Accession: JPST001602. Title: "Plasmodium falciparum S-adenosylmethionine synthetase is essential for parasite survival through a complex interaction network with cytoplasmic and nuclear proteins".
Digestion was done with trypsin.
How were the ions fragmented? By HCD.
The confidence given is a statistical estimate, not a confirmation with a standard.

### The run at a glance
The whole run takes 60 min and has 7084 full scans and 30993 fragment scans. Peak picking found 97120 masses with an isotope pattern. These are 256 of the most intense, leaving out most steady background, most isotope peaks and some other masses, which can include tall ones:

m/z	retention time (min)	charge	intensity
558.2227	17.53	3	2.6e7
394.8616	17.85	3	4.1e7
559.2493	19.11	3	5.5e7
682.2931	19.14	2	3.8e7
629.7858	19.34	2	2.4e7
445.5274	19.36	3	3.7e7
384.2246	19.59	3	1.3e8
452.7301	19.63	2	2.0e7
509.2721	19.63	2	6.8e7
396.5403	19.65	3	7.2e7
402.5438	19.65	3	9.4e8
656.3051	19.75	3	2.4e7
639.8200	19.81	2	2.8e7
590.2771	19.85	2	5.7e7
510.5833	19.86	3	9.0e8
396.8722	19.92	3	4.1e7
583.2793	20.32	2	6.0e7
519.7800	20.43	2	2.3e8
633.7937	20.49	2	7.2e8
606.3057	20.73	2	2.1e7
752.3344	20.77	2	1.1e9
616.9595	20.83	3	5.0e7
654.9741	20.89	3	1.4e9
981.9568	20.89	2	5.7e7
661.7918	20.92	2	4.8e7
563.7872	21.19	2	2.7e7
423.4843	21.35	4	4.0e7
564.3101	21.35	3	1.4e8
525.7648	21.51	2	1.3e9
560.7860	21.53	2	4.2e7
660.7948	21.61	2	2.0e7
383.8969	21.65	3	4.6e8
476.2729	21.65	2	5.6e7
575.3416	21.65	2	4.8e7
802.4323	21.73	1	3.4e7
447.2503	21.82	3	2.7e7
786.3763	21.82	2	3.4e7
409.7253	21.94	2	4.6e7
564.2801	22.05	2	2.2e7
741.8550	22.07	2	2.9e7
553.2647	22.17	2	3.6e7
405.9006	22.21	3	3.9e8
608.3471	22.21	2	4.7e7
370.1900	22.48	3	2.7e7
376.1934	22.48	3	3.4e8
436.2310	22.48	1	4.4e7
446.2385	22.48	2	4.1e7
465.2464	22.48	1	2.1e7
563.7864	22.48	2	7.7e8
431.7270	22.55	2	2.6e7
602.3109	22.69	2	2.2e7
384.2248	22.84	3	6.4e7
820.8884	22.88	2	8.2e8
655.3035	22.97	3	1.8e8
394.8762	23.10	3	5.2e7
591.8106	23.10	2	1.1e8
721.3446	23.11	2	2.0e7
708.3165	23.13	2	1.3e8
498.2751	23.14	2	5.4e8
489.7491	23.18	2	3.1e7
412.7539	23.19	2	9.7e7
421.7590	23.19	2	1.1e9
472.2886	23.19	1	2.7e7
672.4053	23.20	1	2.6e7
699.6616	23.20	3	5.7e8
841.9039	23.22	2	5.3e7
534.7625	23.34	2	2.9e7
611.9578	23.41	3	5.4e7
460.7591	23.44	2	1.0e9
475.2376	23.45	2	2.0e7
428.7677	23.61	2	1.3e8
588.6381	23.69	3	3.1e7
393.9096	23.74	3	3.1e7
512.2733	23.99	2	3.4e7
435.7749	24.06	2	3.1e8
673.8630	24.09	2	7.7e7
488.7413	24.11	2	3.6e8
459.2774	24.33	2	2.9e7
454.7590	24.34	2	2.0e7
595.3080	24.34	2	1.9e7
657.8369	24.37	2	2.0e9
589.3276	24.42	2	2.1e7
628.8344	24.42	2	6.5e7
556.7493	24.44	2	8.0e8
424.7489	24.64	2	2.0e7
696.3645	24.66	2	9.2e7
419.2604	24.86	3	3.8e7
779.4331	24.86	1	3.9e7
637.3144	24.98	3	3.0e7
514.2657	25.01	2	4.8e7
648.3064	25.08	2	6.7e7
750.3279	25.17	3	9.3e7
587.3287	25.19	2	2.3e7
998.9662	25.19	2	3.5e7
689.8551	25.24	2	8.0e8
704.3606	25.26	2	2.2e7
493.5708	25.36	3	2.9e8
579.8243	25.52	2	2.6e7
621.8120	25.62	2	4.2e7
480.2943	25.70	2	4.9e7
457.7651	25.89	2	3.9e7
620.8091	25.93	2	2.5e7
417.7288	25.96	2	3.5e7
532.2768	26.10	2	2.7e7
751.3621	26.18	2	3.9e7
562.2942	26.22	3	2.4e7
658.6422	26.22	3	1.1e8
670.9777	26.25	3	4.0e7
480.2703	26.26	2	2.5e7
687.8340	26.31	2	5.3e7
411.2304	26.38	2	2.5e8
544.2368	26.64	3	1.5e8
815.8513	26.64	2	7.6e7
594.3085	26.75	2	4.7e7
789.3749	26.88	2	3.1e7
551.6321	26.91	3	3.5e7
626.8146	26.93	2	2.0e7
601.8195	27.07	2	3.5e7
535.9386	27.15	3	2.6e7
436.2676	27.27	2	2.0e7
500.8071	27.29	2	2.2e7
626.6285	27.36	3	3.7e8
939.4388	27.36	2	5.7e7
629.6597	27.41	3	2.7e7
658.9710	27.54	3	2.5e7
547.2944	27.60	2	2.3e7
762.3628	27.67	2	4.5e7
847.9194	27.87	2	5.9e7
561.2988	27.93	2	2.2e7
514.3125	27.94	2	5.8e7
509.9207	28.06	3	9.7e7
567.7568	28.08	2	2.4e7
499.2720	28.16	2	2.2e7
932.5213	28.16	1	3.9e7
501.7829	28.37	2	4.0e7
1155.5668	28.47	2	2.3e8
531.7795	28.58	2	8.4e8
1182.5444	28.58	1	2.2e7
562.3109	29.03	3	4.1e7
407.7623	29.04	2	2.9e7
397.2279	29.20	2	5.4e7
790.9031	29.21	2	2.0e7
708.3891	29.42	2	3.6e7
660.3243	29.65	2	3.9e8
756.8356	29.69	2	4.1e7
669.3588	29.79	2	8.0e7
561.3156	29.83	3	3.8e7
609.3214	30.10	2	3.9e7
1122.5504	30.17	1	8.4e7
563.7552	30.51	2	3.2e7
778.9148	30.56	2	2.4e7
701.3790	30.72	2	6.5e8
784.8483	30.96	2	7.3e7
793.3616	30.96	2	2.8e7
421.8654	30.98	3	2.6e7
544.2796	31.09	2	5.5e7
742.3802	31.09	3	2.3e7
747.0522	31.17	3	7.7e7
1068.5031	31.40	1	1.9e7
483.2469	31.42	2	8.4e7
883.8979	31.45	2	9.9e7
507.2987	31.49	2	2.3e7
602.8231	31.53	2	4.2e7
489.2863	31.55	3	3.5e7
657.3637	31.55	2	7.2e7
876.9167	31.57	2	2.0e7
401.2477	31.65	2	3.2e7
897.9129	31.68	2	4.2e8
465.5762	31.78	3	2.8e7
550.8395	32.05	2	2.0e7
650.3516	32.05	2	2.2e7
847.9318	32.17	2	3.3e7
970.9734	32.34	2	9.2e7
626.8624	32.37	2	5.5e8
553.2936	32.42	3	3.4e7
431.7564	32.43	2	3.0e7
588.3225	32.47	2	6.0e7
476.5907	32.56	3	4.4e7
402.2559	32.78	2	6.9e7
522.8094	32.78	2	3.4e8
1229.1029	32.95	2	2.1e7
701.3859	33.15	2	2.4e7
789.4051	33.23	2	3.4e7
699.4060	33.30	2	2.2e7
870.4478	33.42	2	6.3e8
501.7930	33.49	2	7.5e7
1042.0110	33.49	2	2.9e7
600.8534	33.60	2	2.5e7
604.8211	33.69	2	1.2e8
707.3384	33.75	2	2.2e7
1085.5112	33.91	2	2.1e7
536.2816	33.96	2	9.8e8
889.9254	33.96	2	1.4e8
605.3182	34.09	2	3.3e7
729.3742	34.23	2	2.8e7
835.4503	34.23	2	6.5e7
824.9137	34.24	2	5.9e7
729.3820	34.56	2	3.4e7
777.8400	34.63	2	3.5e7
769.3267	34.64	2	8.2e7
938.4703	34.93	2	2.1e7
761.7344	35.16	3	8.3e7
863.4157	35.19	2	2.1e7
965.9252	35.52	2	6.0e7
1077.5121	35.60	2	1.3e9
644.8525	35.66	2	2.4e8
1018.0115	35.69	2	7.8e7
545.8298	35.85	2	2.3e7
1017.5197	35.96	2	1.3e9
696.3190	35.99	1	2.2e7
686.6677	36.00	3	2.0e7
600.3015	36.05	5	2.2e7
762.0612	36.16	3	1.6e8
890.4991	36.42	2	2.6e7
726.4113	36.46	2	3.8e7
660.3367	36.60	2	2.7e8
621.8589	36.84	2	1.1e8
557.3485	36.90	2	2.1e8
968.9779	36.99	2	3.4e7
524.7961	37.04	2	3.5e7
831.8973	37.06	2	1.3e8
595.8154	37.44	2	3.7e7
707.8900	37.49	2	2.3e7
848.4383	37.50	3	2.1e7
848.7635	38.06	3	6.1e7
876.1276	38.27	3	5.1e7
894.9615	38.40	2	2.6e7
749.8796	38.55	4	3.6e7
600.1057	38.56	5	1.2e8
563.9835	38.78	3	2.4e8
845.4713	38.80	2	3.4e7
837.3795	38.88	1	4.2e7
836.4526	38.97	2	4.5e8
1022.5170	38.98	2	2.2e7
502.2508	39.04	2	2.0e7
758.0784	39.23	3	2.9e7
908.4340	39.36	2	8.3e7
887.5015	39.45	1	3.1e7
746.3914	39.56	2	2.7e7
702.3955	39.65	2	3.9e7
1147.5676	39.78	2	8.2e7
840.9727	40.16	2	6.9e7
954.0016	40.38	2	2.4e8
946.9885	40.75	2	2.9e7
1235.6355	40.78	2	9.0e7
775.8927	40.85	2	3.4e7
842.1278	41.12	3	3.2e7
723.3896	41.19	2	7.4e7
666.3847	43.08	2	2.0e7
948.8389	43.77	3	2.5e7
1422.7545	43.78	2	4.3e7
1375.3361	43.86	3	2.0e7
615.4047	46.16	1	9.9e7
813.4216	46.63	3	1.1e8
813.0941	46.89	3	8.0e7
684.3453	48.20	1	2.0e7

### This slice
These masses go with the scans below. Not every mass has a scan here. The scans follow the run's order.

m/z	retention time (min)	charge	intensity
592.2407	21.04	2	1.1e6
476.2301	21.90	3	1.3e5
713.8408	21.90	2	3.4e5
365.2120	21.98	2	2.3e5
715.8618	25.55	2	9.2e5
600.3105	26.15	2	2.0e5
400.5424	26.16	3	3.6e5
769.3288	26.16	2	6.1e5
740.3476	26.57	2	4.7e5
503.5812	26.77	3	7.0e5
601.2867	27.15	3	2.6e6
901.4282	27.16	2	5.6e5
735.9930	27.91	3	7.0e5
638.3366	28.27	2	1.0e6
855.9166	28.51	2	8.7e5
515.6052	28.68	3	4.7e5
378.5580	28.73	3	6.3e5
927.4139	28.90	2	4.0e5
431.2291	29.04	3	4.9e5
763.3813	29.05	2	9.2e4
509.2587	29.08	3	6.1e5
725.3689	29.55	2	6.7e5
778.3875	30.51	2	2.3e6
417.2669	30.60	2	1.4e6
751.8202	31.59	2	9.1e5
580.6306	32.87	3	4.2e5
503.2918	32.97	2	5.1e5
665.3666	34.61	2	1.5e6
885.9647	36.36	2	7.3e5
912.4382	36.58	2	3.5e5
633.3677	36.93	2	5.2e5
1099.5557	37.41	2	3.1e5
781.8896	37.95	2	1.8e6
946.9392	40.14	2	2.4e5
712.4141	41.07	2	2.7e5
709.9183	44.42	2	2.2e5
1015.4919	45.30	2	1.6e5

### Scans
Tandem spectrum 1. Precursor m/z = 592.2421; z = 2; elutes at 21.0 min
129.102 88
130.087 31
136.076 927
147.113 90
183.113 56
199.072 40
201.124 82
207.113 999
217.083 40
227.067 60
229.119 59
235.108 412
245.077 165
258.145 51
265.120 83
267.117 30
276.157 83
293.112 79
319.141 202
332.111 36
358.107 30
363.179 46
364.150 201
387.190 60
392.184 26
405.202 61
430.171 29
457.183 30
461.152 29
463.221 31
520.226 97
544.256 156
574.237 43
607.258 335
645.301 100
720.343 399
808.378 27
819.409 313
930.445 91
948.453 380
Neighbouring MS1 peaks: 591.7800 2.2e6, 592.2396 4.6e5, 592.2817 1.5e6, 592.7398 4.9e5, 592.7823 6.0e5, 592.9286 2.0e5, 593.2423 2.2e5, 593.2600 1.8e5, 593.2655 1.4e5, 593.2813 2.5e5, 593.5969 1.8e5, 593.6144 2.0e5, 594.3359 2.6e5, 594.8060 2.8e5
Annotated peaks: y(2) at 319.141, y(4) at 544.256, y(5) at 645.301, y(6) at 808.378, b(2) at 245.077, y(3)-NH3 at 430.171, b(2)-H2O at 227.067, b(3)-H2O at 358.107, a(2) at 217.083, int PQH at 363.179, Imm-Y at 136.076
Shortlist:
#1 EDMYTPQHY 99%

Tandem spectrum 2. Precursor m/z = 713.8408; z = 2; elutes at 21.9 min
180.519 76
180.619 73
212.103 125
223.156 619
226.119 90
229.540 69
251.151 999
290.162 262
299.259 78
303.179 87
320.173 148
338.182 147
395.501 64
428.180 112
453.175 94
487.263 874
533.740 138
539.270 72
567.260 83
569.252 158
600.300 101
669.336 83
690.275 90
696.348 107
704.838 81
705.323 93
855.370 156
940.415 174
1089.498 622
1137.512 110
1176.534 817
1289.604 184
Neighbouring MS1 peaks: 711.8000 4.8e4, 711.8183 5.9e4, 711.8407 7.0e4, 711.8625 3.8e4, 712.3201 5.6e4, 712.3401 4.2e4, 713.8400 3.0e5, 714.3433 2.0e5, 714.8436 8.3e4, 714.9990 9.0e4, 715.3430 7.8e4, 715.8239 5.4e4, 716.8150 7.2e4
Annotated peaks: y(4) at 487.263, y(9) at 1089.498, y(10) at 1176.534, y(11) at 1289.604, b(2) at 251.151, b(3) at 338.182, b(8) at 940.415, b(3)-H2O at 320.173, a(2) at 223.156, precursor-H2O++ at 704.838, precursor-NH3++ at 705.323, int SPEN at 428.180
Shortlist:
#1 HLSPENFDPTNR 90%

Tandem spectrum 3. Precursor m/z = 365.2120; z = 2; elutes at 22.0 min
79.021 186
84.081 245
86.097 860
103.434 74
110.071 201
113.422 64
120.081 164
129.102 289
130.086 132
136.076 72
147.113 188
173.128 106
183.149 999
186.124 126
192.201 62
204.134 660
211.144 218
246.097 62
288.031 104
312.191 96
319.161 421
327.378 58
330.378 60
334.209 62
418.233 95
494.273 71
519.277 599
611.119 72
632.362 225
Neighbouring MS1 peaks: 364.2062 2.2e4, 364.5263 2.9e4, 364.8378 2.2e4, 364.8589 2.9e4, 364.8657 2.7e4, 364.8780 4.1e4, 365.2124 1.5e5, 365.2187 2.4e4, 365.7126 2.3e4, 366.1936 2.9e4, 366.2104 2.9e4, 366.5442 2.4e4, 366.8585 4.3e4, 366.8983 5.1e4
Annotated peaks: y(1) at 147.113, y(2) at 204.134, y(3) at 319.161, y(4) at 418.233, y(5) at 519.277, y(6) at 632.362, b(2) at 211.144, b(3) at 312.191, y(1)-H2O at 129.102, y(1)-NH3 at 130.086, y(2)-H2O at 186.124, a(2) at 183.149, Imm-K-NH3 at 84.081, Imm-L/I at 86.097
Shortlist:
#1 PITVDGK 99%

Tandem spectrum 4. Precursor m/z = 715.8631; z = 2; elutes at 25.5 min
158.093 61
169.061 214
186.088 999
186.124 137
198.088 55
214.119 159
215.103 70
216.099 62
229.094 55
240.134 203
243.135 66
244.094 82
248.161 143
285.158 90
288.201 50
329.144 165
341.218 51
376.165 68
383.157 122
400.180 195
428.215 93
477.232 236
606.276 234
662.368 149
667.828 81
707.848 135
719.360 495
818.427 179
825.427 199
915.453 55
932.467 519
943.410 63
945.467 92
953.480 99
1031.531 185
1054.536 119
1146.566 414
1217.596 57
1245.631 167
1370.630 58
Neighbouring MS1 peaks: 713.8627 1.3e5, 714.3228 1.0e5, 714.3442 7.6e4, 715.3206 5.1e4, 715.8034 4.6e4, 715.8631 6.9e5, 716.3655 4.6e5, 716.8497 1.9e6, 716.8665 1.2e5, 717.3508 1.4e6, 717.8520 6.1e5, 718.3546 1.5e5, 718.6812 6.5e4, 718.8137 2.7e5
Annotated peaks: y(2) at 248.161, y(4) at 477.232, y(5) at 606.276, y(6) at 719.360, y(7) at 818.427, y(8) at 932.467, y(9) at 1031.531, y(10) at 1146.566, y(11) at 1245.631, b(2) at 186.088, b(3) at 285.158, b(4) at 400.180, y(8)-NH3 at 915.453, b(2)-NH3 at 169.061, b(4)-NH3 at 383.157, a(2) at 158.093, int NV-CO at 186.124, int NV at 214.119, int VD at 215.103, int EN-CO at 216.099, int LE at 243.135, int EN at 244.094, int NVD at 329.144, int NVDV at 428.215
Shortlist:
#1 ANVDVNVLENDTK 99%

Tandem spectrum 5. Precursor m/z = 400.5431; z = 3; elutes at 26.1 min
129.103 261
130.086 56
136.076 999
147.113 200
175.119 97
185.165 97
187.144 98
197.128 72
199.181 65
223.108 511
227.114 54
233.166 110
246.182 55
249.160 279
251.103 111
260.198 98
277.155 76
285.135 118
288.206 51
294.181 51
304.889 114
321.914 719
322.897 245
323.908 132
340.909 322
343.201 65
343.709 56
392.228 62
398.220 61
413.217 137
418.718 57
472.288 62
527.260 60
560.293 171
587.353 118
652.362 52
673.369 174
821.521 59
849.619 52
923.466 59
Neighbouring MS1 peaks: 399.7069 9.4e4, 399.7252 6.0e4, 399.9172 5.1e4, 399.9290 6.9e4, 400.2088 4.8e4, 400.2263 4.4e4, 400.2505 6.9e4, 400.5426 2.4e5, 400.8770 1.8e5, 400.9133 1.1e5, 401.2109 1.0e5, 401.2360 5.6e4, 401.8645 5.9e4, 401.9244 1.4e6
Annotated peaks: y(1) at 147.113, y(3) at 413.217, y(4) at 560.293, y(5) at 673.369, y(6)++ at 418.718, y(7) at 923.466, b(2) at 277.155, b(4) at 527.260, y(1)-H2O at 129.103, y(1)-NH3 at 130.086, a(2) at 249.160, int IFH at 398.220, Imm-Y at 136.076
Shortlist:
#1 YISYIFHEK 99%

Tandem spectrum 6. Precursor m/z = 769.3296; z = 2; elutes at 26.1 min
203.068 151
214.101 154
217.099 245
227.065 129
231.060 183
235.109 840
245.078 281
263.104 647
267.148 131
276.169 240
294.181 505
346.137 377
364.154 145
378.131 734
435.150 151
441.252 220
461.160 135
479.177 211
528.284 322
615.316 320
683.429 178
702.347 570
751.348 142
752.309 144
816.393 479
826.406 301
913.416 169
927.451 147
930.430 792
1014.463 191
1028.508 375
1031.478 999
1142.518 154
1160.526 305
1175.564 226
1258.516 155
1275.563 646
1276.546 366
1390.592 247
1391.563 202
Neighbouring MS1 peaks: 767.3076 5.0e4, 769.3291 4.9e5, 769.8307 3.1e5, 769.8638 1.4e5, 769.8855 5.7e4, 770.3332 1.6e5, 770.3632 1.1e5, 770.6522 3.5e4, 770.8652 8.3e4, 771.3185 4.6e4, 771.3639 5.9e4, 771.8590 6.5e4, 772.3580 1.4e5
Annotated peaks: y(2) at 294.181, y(3) at 441.252, y(4) at 528.284, y(5) at 615.316, y(6) at 702.347, y(7) at 816.393, y(8) at 930.430, y(9) at 1031.478, y(10) at 1160.526, y(11) at 1275.563, y(12) at 1390.592, b(2) at 263.104, b(3) at 378.131, b(12) at 1391.563, y(8)-NH3 at 913.416, y(9)-NH3 at 1014.463, y(10)-H2O at 1142.518, y(11)-NH3 at 1258.516, a(2) at 235.109, int DD-CO at 203.068, int DE-H2O at 227.065, int DD at 231.060, int DE at 245.078
Shortlist:
#1 FDDETNNSSSFFK 99%
Another precursor seems to contribute: DTFFTTGADEHGLK, charge 2, m/z 769.86; its peaks: b(3) at 364.154, y(8) at 826.406, y(9) at 927.451, y(10) at 1028.508

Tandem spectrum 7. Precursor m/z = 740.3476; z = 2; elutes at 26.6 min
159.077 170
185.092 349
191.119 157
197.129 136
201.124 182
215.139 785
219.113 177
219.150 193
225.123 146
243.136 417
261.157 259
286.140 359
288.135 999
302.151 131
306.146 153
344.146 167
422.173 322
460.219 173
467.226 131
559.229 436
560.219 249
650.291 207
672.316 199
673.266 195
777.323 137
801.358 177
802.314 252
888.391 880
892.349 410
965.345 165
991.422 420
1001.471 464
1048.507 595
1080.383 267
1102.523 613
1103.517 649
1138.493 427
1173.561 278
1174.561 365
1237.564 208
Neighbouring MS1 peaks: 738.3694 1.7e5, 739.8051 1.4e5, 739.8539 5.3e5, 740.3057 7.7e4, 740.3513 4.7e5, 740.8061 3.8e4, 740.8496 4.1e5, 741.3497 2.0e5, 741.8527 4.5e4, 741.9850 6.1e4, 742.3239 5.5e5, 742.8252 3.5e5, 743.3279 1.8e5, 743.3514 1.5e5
Annotated peaks: y(2) at 261.157, y(6) at 777.323, y(7) at 892.349, y(8) at 991.422, y(9) at 1138.493, y(10) at 1237.564, b(2) at 243.136, b(2)-H2O at 225.123, a(2) at 215.139, int VDE at 344.146
Shortlist:
#1 EIVFVDEEEENK 99%

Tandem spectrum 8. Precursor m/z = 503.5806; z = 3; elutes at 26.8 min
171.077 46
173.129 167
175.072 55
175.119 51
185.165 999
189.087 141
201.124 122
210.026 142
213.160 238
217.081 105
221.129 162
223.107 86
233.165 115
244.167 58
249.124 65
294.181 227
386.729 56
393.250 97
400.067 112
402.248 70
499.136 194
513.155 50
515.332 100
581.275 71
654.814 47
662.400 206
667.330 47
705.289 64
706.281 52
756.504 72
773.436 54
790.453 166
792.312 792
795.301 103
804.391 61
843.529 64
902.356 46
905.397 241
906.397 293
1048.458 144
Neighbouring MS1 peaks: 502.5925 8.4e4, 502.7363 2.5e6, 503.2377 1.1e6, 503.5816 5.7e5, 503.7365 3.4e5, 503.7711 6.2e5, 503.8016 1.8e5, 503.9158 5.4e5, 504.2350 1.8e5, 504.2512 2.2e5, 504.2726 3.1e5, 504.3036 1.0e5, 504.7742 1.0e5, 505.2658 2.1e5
Annotated peaks: y(5) at 667.330, y(6) at 804.391, y(8) at 1048.458, y(9)++ at 581.275, y(10)++ at 654.814, b(2) at 201.124, a(2) at 173.129
Shortlist:
#1 VTFIDEHEDYIK 90%

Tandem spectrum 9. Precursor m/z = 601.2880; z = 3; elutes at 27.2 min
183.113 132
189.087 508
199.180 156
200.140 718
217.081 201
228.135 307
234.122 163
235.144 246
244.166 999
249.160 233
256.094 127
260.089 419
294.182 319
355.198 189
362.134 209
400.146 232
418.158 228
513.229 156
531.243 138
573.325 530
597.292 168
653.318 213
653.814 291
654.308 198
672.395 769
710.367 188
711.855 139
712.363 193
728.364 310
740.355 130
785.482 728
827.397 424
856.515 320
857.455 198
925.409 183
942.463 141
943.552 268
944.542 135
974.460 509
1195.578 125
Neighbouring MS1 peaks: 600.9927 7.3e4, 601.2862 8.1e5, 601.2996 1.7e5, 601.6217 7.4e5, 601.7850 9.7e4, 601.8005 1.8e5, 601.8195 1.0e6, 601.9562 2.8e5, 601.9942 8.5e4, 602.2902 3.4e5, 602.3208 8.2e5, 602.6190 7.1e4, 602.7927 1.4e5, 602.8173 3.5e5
Annotated peaks: y(2) at 294.182, y(5) at 597.292, y(6) at 710.367, y(7) at 857.455, y(10) at 1195.578, y(12)++ at 711.855, b(2) at 217.081, y(11)-H2O++ at 653.318, y(11)-NH3++ at 653.814, b(3)-H2O at 362.134, a(2) at 189.087, y(12)++ isotope at 712.363
Shortlist:
#1 DTYVQSNHFISSEFK 99%
Another precursor seems to contribute: SGDSALVSLEPK, charge 2, m/z 601.82; its peaks: y(2) at 244.166, b(3) at 260.089, b(5) at 418.158, b(6) at 531.243, y(5) at 573.325, y(6) at 672.395, y(7) at 785.482, y(8) at 856.515, y(9) at 943.552

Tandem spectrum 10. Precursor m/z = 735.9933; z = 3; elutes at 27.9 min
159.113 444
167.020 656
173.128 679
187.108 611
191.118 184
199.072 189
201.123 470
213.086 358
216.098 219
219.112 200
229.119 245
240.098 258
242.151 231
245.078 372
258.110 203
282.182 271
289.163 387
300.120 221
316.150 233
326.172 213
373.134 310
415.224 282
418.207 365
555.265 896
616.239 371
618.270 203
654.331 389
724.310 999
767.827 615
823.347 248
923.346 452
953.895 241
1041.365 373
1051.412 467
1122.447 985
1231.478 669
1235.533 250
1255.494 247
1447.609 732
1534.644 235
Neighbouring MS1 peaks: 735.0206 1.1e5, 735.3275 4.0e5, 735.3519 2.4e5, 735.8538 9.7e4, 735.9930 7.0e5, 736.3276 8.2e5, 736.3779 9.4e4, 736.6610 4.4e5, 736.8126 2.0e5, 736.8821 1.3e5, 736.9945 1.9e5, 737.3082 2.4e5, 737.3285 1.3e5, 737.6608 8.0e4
Annotated peaks: -
Shortlist: not identified

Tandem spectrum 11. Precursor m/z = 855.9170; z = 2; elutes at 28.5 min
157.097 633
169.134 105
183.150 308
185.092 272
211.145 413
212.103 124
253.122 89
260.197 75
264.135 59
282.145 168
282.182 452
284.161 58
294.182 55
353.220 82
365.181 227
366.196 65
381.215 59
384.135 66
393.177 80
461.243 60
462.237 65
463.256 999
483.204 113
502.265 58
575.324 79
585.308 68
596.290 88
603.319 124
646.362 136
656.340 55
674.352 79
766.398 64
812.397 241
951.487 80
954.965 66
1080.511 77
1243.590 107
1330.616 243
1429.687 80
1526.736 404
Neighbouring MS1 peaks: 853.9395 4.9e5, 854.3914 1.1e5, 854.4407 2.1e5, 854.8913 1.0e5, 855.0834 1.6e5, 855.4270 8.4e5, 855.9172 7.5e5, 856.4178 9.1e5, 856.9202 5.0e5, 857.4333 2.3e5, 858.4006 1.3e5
Annotated peaks: y(2) at 260.197, y(6) at 766.398, y(8) at 951.487, y(10) at 1243.590, y(11) at 1330.616, y(12) at 1429.687, y(13) at 1526.736, y(14)++ at 812.397, b(2) at 185.092, b(3) at 282.145, b(4) at 381.215, b(3)-H2O at 264.135, a(2) at 157.097, a(4) at 353.220, int PVS at 284.161, int PPV at 294.182
Shortlist:
#1 SPPVSYEANYEDVIK 99%

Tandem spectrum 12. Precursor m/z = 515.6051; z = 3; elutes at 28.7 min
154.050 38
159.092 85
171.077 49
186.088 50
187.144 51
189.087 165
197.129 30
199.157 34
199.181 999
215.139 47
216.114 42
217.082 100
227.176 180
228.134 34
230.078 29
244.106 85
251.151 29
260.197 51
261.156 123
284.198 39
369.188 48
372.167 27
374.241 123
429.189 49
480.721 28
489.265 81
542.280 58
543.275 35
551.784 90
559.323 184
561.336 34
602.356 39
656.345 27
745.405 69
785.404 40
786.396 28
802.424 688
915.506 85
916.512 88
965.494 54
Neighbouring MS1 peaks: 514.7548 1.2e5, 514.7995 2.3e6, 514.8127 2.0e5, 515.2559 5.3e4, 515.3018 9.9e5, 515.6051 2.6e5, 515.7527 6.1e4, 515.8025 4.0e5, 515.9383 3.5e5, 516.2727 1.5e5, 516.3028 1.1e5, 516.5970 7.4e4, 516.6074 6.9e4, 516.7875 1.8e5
Annotated peaks: y(2) at 260.197, y(3) at 374.241, y(4) at 489.265, y(5) at 602.356, y(8) at 965.494, y(9)++ at 551.784, b(2) at 217.082, y(9)-NH3++ at 543.275, y(11)-NH3++ at 656.345, a(2) at 189.087
Shortlist:
#1 SELLHSEFIN[Deamidated]NIK 95%

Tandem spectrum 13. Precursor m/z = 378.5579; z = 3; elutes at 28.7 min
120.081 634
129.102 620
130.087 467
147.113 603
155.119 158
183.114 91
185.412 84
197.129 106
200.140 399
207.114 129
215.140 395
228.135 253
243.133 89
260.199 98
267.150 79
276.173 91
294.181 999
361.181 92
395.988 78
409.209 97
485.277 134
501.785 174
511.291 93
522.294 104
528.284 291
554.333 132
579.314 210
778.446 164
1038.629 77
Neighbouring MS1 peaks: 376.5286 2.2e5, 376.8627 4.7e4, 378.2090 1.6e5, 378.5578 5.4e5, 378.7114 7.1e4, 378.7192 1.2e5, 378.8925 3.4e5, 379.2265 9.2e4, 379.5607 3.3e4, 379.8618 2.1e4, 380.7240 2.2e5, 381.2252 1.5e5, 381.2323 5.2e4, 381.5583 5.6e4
Annotated peaks: -
Shortlist: no reliable match

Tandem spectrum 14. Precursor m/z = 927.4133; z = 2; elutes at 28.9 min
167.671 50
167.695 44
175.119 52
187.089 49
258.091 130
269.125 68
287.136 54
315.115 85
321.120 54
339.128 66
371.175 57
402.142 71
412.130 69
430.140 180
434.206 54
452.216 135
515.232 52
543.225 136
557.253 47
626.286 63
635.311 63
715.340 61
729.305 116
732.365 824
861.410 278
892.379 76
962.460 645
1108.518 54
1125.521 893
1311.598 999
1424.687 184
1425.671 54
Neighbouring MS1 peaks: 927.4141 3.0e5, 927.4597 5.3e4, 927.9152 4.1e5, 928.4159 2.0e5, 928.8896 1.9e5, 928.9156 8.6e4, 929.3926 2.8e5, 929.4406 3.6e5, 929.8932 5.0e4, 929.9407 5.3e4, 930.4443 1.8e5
Annotated peaks: y(1) at 175.119, y(6) at 635.311, y(7) at 732.365, y(8) at 861.410, y(9) at 962.460, y(10) at 1125.521, y(11) at 1311.598, y(12) at 1424.687, b(4) at 430.140, b(5) at 543.225, b(6) at 729.305, y(7)-NH3 at 715.340, b(4)-H2O at 412.130, a(5) at 515.232, int PC[Carbamidomethyl] at 258.091, int GPC[Carbamidomethyl] at 315.115, int PC[Carbamidomethyl]L at 371.175, int PC[Carbamidomethyl]LW at 557.253
Shortlist:
#1 N[Deamidated]GPC[Carbamidomethyl]LWYTEPSGTNTR 98%

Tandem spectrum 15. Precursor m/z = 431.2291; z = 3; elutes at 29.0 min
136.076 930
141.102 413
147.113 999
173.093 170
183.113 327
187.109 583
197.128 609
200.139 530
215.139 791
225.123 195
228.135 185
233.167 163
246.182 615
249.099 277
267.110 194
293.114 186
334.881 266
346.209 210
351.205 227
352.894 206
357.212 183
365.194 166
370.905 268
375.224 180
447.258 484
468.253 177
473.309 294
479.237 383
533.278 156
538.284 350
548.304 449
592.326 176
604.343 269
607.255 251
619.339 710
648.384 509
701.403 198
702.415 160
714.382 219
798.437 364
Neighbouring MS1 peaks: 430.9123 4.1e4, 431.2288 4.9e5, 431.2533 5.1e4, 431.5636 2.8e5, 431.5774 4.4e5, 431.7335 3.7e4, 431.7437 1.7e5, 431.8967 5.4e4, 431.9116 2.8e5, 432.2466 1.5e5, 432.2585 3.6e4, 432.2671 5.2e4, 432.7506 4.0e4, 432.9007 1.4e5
Annotated peaks: y(1) at 147.113, y(2) at 246.182, y(3) at 375.224, y(4) at 538.284, y(6) at 798.437, y(7)++ at 468.253, b(2) at 228.135, y(3)-H2O at 357.212, a(2) at 200.139, Imm-Y at 136.076
Shortlist:
#1 NIEHFLYEVK 99%
Another precursor seems to contribute: NLHNLPMLNVK, charge 3, m/z 431.58; its peaks: b(3) at 365.194, y(4) at 473.309, b(4) at 479.237, y(6) at 701.403

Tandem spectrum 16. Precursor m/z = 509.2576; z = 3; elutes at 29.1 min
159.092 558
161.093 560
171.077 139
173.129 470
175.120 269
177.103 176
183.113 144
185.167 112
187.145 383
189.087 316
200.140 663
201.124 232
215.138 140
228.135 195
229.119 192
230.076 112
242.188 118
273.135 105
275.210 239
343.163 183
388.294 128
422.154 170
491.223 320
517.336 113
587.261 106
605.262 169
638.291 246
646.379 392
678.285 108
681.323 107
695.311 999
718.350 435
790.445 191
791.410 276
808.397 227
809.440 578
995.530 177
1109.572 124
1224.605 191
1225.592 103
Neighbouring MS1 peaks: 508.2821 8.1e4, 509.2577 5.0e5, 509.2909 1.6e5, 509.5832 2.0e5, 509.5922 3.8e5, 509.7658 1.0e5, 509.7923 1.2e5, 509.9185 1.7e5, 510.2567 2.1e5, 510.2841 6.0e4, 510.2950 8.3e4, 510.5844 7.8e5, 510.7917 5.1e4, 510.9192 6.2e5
Annotated peaks: y(2) at 275.210, y(3) at 388.294, y(4) at 517.336, y(5) at 646.379, y(6) at 809.440, y(7) at 995.530, y(8) at 1109.572, y(9) at 1224.605, b(2) at 189.087, b(2)-H2O at 171.077, b(11)-H2O++ at 681.323, a(2) at 161.093, int LDN at 343.163, Imm-W at 159.092
Shortlist:
#1 STLDNWYEEIKK 99%

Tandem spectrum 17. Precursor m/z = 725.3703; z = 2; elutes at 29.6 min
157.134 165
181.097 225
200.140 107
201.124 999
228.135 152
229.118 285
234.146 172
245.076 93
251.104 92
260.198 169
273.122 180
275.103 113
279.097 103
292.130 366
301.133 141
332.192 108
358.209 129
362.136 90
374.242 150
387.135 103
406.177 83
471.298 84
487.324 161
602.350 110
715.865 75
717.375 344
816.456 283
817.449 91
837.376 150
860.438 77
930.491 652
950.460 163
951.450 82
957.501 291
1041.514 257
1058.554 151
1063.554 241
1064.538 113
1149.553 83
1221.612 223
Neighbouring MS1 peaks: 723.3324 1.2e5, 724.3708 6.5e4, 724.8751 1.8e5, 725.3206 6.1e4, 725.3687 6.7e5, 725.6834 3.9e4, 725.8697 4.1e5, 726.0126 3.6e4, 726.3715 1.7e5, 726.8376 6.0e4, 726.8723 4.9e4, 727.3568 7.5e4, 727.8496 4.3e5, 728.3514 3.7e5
Annotated peaks: y(2) at 260.198, y(3) at 374.242, y(4) at 487.324, y(5) at 602.350, y(6) at 717.375, y(7) at 816.456, y(8) at 930.491, y(9) at 1058.554, y(10) at 1221.612, b(2) at 229.118, y(9)-NH3 at 1041.514, a(2) at 201.124, int LN-CO at 200.140, int LN at 228.135, int YQ at 292.130
Shortlist:
#1 DIYQNVDDLNIK 99%

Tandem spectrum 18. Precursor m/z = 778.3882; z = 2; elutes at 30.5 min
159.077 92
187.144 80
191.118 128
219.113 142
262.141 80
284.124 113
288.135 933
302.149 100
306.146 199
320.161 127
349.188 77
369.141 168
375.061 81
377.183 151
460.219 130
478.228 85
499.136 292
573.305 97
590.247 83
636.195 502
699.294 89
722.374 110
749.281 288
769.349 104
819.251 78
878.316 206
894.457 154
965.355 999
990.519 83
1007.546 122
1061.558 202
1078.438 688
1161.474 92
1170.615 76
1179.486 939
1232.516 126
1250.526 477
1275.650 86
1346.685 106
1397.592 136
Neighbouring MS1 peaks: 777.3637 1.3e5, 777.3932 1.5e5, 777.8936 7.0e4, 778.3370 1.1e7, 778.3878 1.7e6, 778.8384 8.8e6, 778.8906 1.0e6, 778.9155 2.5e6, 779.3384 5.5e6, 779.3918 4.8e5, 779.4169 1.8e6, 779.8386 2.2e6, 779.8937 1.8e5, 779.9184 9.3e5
Annotated peaks: y(7) at 894.457, y(8) at 1007.546, y(9) at 1170.615, y(8)-NH3 at 990.519, b(3)-NH3 at 369.141
Shortlist:
#1 QEQYLFEIQTEK 90%

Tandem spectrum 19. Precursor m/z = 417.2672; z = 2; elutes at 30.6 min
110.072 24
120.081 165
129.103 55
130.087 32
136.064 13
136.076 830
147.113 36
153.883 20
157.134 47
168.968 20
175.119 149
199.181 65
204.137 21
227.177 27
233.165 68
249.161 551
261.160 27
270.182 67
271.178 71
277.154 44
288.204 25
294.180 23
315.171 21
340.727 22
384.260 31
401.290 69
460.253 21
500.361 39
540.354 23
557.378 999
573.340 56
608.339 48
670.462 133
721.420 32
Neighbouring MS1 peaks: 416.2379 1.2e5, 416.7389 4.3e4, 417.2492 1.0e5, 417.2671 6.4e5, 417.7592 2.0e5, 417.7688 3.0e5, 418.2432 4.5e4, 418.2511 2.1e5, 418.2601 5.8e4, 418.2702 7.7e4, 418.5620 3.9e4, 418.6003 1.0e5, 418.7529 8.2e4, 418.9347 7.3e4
Annotated peaks: y(1) at 175.119, y(2) at 288.204, y(3) at 401.290, y(4) at 500.361, y(5) at 557.378, y(6) at 670.462, b(2) at 277.154, y(2)-NH3 at 271.178, y(3)-NH3 at 384.260, y(5)-NH3 at 540.354, a(2) at 249.161, int LL-CO at 199.181, int LL at 227.177, int IGV at 270.182, Imm-Y at 136.076
Shortlist:
#1 YIGVLLR 99%

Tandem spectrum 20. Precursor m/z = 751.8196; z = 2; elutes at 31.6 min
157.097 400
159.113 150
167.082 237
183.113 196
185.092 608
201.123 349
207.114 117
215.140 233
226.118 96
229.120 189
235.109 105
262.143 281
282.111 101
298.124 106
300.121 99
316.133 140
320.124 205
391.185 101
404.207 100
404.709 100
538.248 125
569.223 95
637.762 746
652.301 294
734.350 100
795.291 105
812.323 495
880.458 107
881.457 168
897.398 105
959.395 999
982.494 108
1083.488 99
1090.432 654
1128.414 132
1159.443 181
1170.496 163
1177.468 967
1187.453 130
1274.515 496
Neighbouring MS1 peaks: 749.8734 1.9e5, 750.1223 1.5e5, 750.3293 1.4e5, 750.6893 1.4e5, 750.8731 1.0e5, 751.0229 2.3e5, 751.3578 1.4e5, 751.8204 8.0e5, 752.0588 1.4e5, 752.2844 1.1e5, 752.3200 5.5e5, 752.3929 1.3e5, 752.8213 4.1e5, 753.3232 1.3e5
Annotated peaks: y(2) at 262.143, y(3) at 391.185, y(4) at 538.248, y(5) at 652.301, y(6) at 812.323, y(7) at 959.395, y(8) at 1090.432, y(9) at 1177.468, y(10) at 1274.515, y(10)++ at 637.762, b(2) at 229.120, y(6)-NH3 at 795.291, y(9)-H2O at 1159.443, a(2) at 201.123, int PS-CO at 157.097, int PS-H2O at 167.082, int PS at 185.092, int DPS-H2O at 282.111, int PSM-H2O at 298.124, int DPS at 300.121, int PSM at 316.133, int FC[Carbamidomethyl]NF at 569.223
Shortlist:
#1 IDPSMFC[Carbamidomethyl]NFEDK 99%

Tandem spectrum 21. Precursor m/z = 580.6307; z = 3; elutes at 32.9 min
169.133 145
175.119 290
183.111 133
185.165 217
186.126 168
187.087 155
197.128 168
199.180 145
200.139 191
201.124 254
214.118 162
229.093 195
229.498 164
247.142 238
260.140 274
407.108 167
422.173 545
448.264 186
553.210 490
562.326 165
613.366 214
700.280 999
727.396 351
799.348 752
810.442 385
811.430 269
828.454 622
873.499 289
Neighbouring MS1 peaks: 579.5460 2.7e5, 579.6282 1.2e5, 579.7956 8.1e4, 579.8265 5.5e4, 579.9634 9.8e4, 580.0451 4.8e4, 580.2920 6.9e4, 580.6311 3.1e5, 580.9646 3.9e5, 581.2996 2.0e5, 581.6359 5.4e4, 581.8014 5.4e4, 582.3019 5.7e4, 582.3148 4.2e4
Annotated peaks: y(3) at 422.173, y(4) at 553.210, y(5) at 700.280, y(6) at 799.348, b(5) at 613.366, b(6) at 727.396, b(7) at 828.454, b(7)-H2O at 810.442, b(7)-NH3 at 811.430, int VF at 247.142, int MC[Carbamidomethyl]D at 407.108
Shortlist:
#1 KIEEINTLVFMC[Carbamidomethyl]DK 99%

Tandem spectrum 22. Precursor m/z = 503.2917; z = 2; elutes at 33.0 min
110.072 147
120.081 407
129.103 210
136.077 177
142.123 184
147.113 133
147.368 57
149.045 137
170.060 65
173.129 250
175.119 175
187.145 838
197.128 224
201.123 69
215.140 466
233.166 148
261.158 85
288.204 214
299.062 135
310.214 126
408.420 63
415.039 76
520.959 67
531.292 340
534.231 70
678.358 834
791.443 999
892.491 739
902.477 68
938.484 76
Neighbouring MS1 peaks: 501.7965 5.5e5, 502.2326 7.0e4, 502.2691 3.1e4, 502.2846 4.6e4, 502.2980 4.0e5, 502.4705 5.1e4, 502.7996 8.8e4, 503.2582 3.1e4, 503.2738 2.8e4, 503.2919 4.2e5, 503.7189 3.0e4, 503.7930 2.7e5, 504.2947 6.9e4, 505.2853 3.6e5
Annotated peaks: y(1) at 175.119, y(2) at 288.204, y(4) at 531.292, y(5) at 678.358, y(6) at 791.443, y(7) at 892.491, b(2) at 215.140, b(2)-H2O at 197.128, b(3)-H2O at 310.214, a(2) at 187.145, Imm-F at 120.081
Shortlist:
#1 ITLFNELR 99%

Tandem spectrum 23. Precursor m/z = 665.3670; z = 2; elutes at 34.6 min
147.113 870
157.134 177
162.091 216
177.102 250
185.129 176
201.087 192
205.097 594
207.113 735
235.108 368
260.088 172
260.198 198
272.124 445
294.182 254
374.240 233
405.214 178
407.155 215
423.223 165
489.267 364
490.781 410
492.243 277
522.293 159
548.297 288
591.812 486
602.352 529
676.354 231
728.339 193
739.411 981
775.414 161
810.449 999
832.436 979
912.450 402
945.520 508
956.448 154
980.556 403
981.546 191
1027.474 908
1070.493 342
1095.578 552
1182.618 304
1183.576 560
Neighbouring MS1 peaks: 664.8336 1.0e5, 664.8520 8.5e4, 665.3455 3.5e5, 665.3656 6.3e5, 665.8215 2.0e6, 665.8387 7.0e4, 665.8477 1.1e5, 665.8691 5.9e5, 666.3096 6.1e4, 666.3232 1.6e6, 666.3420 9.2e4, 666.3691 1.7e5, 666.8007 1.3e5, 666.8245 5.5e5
Annotated peaks: y(6) at 775.414, y(7) at 832.436, y(8) at 945.520, b(2) at 201.087, b(3) at 272.124
Shortlist:
#1 EAALLGVEIMQR 99%

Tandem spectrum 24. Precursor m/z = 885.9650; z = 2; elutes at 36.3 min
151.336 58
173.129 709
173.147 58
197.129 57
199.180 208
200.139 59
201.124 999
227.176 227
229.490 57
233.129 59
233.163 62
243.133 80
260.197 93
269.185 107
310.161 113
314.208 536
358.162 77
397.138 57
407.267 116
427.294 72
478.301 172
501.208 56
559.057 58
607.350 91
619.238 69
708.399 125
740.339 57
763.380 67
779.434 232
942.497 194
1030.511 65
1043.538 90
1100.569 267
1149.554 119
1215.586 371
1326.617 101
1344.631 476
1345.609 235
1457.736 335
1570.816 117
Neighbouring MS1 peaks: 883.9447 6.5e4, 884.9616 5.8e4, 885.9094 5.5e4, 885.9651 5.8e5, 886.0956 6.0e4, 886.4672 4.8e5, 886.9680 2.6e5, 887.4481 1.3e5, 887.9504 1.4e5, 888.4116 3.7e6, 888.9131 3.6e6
Annotated peaks: y(2) at 260.197, y(3) at 407.267, y(4) at 478.301, y(5) at 607.350, y(6) at 708.399, y(7) at 779.434, y(8) at 942.497, y(9) at 1043.538, y(10) at 1100.569, y(11) at 1215.586, y(12) at 1344.631, y(13) at 1457.736, y(14) at 1570.816, b(2) at 201.124, b(3) at 314.208, b(4) at 427.294, y(12)-H2O at 1326.617, a(2) at 173.129, int IL-CO at 199.180, int IL at 227.176, int LE at 243.133, int LED at 358.162
Shortlist:
#1 TVILEDGTYATEAFLK 99%

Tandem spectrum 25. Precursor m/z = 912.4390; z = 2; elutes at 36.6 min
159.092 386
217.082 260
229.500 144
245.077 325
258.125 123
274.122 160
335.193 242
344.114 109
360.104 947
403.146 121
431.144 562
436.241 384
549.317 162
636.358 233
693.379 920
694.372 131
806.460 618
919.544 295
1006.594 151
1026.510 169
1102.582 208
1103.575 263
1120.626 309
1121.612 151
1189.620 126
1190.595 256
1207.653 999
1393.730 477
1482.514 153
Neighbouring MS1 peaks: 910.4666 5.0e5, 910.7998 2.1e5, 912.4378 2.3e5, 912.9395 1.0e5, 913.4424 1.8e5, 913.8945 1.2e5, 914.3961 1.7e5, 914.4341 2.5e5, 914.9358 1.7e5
Annotated peaks: y(3) at 335.193, y(4) at 436.241, y(5) at 549.317, y(6) at 636.358, y(7) at 693.379, y(8) at 806.460, y(9) at 919.544, y(10) at 1006.594, y(11) at 1120.626, y(12) at 1207.653, y(13) at 1393.730, b(2) at 245.077, b(3) at 360.104, b(4) at 431.144, a(2) at 217.082, a(4) at 403.146, int AW at 258.125, Imm-W at 159.092
Shortlist:
#1 DEDAWSNSLIGSITSTK 99%

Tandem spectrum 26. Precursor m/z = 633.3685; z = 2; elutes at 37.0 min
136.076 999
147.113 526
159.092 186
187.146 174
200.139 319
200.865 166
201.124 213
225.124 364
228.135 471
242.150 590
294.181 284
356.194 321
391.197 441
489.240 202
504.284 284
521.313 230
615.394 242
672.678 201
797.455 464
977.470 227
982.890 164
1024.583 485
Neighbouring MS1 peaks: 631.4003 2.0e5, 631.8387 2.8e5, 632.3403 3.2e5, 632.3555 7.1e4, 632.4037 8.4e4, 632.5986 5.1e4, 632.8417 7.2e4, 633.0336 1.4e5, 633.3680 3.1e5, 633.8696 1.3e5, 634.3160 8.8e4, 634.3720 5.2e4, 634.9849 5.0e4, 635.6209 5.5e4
Annotated peaks: y(1) at 147.113, y(2) at 294.181, y(4) at 521.313, y(6) at 797.455, y(8) at 1024.583, b(2) at 242.150, b(3) at 356.194, y(4)-NH3 at 504.284, b(2)-NH3 at 225.124, int NI-CO at 200.139, int NI at 228.135, int NIY at 391.197, Imm-Y at 136.076
Shortlist:
#1 IQNIYINIFK 99%

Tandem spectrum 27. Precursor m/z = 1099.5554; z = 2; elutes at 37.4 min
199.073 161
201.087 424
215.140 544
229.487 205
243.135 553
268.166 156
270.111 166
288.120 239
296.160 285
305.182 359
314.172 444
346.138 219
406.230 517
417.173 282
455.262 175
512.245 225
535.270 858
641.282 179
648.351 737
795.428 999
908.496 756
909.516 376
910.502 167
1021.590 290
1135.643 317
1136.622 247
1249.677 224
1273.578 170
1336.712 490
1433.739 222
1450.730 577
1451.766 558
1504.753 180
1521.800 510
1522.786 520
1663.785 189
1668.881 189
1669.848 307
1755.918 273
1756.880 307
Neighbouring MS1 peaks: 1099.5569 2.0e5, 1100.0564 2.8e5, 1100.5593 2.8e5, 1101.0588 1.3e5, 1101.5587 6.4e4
Annotated peaks: y(3) at 305.182, y(4) at 406.230, y(5) at 535.270, y(6) at 648.351, y(7) at 795.428, y(8) at 908.496, y(9) at 1021.590, y(10) at 1135.643, y(11) at 1249.677, y(12) at 1336.712, y(13) at 1450.730, y(14) at 1521.800, y(15) at 1668.881, y(16) at 1755.918, b(2) at 243.135, b(3) at 314.172, y(13)-NH3 at 1433.739, y(14)-NH3 at 1504.753, b(3)-H2O at 296.160, b(5)-H2O at 512.245, b(12)-NH3 at 1273.578, a(2) at 215.140, int AE at 201.087, int AES-H2O at 270.111, int AES at 288.120, int NNIL at 455.262
Shortlist:
#1 ELAESFANSNNILFIETSAK 99%

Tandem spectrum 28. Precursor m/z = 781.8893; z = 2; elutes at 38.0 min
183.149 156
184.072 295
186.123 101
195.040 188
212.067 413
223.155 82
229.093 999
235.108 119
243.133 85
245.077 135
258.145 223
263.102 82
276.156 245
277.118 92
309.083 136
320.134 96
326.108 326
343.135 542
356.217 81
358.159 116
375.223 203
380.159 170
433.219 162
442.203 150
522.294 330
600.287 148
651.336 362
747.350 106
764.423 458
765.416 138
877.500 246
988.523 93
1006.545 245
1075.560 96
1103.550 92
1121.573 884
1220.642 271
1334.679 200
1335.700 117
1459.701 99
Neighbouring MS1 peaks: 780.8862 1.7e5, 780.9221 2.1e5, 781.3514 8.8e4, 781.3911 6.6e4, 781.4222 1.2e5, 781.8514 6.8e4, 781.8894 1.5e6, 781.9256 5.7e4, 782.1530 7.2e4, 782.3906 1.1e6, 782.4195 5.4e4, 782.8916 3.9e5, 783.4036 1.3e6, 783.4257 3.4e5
Annotated peaks: y(2) at 276.156, y(3) at 375.223, y(4) at 522.294, y(5) at 651.336, y(6) at 764.423, y(7) at 877.500, y(8) at 1006.545, y(9) at 1121.573, y(10) at 1220.642, y(11) at 1334.679, b(2) at 229.093, b(3) at 343.135, b(4) at 442.203, y(2)-H2O at 258.145, y(8)-H2O at 988.523, y(9)-H2O at 1103.550, b(2)-NH3 at 212.067, b(3)-NH3 at 326.108, int EI at 243.133, int DE at 245.077, int EF at 277.118, int EII at 356.217, int DEI at 358.159
Shortlist:
#1 NNNVDEIIEFVEK 99%

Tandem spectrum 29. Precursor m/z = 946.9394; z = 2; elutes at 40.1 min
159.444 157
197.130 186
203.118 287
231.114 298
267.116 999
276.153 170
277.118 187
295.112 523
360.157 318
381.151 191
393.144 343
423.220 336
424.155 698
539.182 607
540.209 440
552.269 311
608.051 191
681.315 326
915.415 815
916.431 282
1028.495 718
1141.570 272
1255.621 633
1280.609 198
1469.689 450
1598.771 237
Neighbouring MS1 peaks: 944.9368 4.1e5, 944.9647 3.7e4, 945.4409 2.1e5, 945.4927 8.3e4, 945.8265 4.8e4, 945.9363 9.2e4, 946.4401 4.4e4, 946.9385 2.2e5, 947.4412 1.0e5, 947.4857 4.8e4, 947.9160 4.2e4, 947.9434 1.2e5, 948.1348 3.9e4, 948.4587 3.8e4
Annotated peaks: y(2) at 276.153, y(3) at 423.220, y(4) at 552.269, y(5) at 681.315, y(7) at 915.415, y(8) at 1028.495, y(9) at 1141.570, y(10) at 1255.621, y(12) at 1469.689, y(13) at 1598.771, b(2) at 295.112, b(3) at 424.155, b(4) at 539.182, b(2)-CH4SO at 231.114, b(3)-CH4SO at 360.157, a(2) at 267.116, int FE at 277.118
Shortlist:
#1 M[Oxidation]FEDVNILSFEEFEK 99%

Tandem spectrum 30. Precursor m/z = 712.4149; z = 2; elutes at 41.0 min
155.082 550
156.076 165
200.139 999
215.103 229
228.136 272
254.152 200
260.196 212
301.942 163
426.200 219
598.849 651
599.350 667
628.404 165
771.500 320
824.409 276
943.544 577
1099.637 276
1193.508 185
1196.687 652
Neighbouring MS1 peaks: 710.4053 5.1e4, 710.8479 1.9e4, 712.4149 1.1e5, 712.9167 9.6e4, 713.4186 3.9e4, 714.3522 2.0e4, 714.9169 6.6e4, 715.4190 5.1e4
Annotated peaks: y(2) at 260.196, y(7) at 771.500, y(9) at 943.544, y(11) at 1099.637, y(12) at 1196.687, y(12)++ at 598.849, b(2) at 228.136, a(2) at 200.139, int PG at 155.082, int PGV at 254.152, int PGVGD at 426.200, y(12)++ isotope at 599.350
Shortlist:
#1 NIPGVGDLGLDLIK 90%

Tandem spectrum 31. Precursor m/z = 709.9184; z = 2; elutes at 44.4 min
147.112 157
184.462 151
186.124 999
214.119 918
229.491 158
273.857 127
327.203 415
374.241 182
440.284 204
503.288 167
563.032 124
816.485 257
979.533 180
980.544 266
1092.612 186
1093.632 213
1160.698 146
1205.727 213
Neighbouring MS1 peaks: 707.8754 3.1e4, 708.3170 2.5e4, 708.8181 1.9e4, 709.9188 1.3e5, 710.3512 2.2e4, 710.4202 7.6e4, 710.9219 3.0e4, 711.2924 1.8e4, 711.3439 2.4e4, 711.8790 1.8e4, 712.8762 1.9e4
Annotated peaks: y(1) at 147.112, y(3) at 374.241, y(4) at 503.288, y(7) at 816.485, y(8) at 979.533, y(9) at 1092.612, y(10) at 1205.727, b(2) at 214.119, b(3) at 327.203, b(4) at 440.284, a(2) at 186.124
Shortlist:
#1 NVILYSILENIK 99%

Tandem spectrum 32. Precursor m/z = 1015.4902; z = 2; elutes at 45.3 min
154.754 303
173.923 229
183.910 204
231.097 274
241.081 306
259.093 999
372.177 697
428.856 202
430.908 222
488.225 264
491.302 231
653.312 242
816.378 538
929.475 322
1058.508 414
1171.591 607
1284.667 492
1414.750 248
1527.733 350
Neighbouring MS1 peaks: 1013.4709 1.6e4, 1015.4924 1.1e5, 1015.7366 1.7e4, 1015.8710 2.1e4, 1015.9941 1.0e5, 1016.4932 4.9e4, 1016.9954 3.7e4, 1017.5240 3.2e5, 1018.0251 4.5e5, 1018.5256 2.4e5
Annotated peaks: y(5) at 653.312, y(6) at 816.378, y(7) at 929.475, y(8) at 1058.508, y(9) at 1171.591, y(10) at 1284.667, b(2) at 259.093, b(3) at 372.177, b(2)-H2O at 241.081, a(2) at 231.097
Shortlist:
#1 EEIMNEIIEIYEYDVK 99%

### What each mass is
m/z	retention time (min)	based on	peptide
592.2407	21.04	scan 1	EDMYTPQHY
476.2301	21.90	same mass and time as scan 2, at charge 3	HLSPENFDPTNR
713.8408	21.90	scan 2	HLSPENFDPTNR
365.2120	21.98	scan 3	PITVDGK
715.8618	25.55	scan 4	ANVDVNVLENDTK
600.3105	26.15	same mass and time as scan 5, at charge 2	YISYIFHEK
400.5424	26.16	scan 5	YISYIFHEK
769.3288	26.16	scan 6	FDDETNNSSSFFK
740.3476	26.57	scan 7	EIVFVDEEEENK
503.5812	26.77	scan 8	VTFIDEHEDYIK
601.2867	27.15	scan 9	DTYVQSNHFISSEFK
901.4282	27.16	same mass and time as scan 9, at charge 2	DTYVQSNHFISSEFK
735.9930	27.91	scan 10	unknown
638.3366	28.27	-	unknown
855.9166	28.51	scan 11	SPPVSYEANYEDVIK
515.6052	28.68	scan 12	SELLHSEFIN[Deamidated]NIK
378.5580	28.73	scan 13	unknown
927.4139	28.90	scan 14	N[Deamidated]GPC[Carbamidomethyl]LWYTEPSGTNTR
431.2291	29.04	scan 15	NIEHFLYEVK
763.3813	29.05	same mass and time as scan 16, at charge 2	STLDNWYEEIKK
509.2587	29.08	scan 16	STLDNWYEEIKK
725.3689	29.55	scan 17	DIYQNVDDLNIK
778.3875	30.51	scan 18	QEQYLFEIQTEK
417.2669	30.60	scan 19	YIGVLLR
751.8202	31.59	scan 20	IDPSMFC[Carbamidomethyl]NFEDK
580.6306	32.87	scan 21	KIEEINTLVFMC[Carbamidomethyl]DK
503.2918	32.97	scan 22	ITLFNELR
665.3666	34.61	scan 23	EAALLGVEIMQR
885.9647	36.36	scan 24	TVILEDGTYATEAFLK
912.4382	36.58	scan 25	DEDAWSNSLIGSITSTK
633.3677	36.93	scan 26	IQNIYINIFK
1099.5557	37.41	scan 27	ELAESFANSNNILFIETSAK
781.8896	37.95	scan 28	NNNVDEIIEFVEK
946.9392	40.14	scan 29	M[Oxidation]FEDVNILSFEEFEK
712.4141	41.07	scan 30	NIPGVGDLGLDLIK
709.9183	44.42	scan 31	NVILYSILENIK
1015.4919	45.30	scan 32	EEIMNEIIEIYEYDVK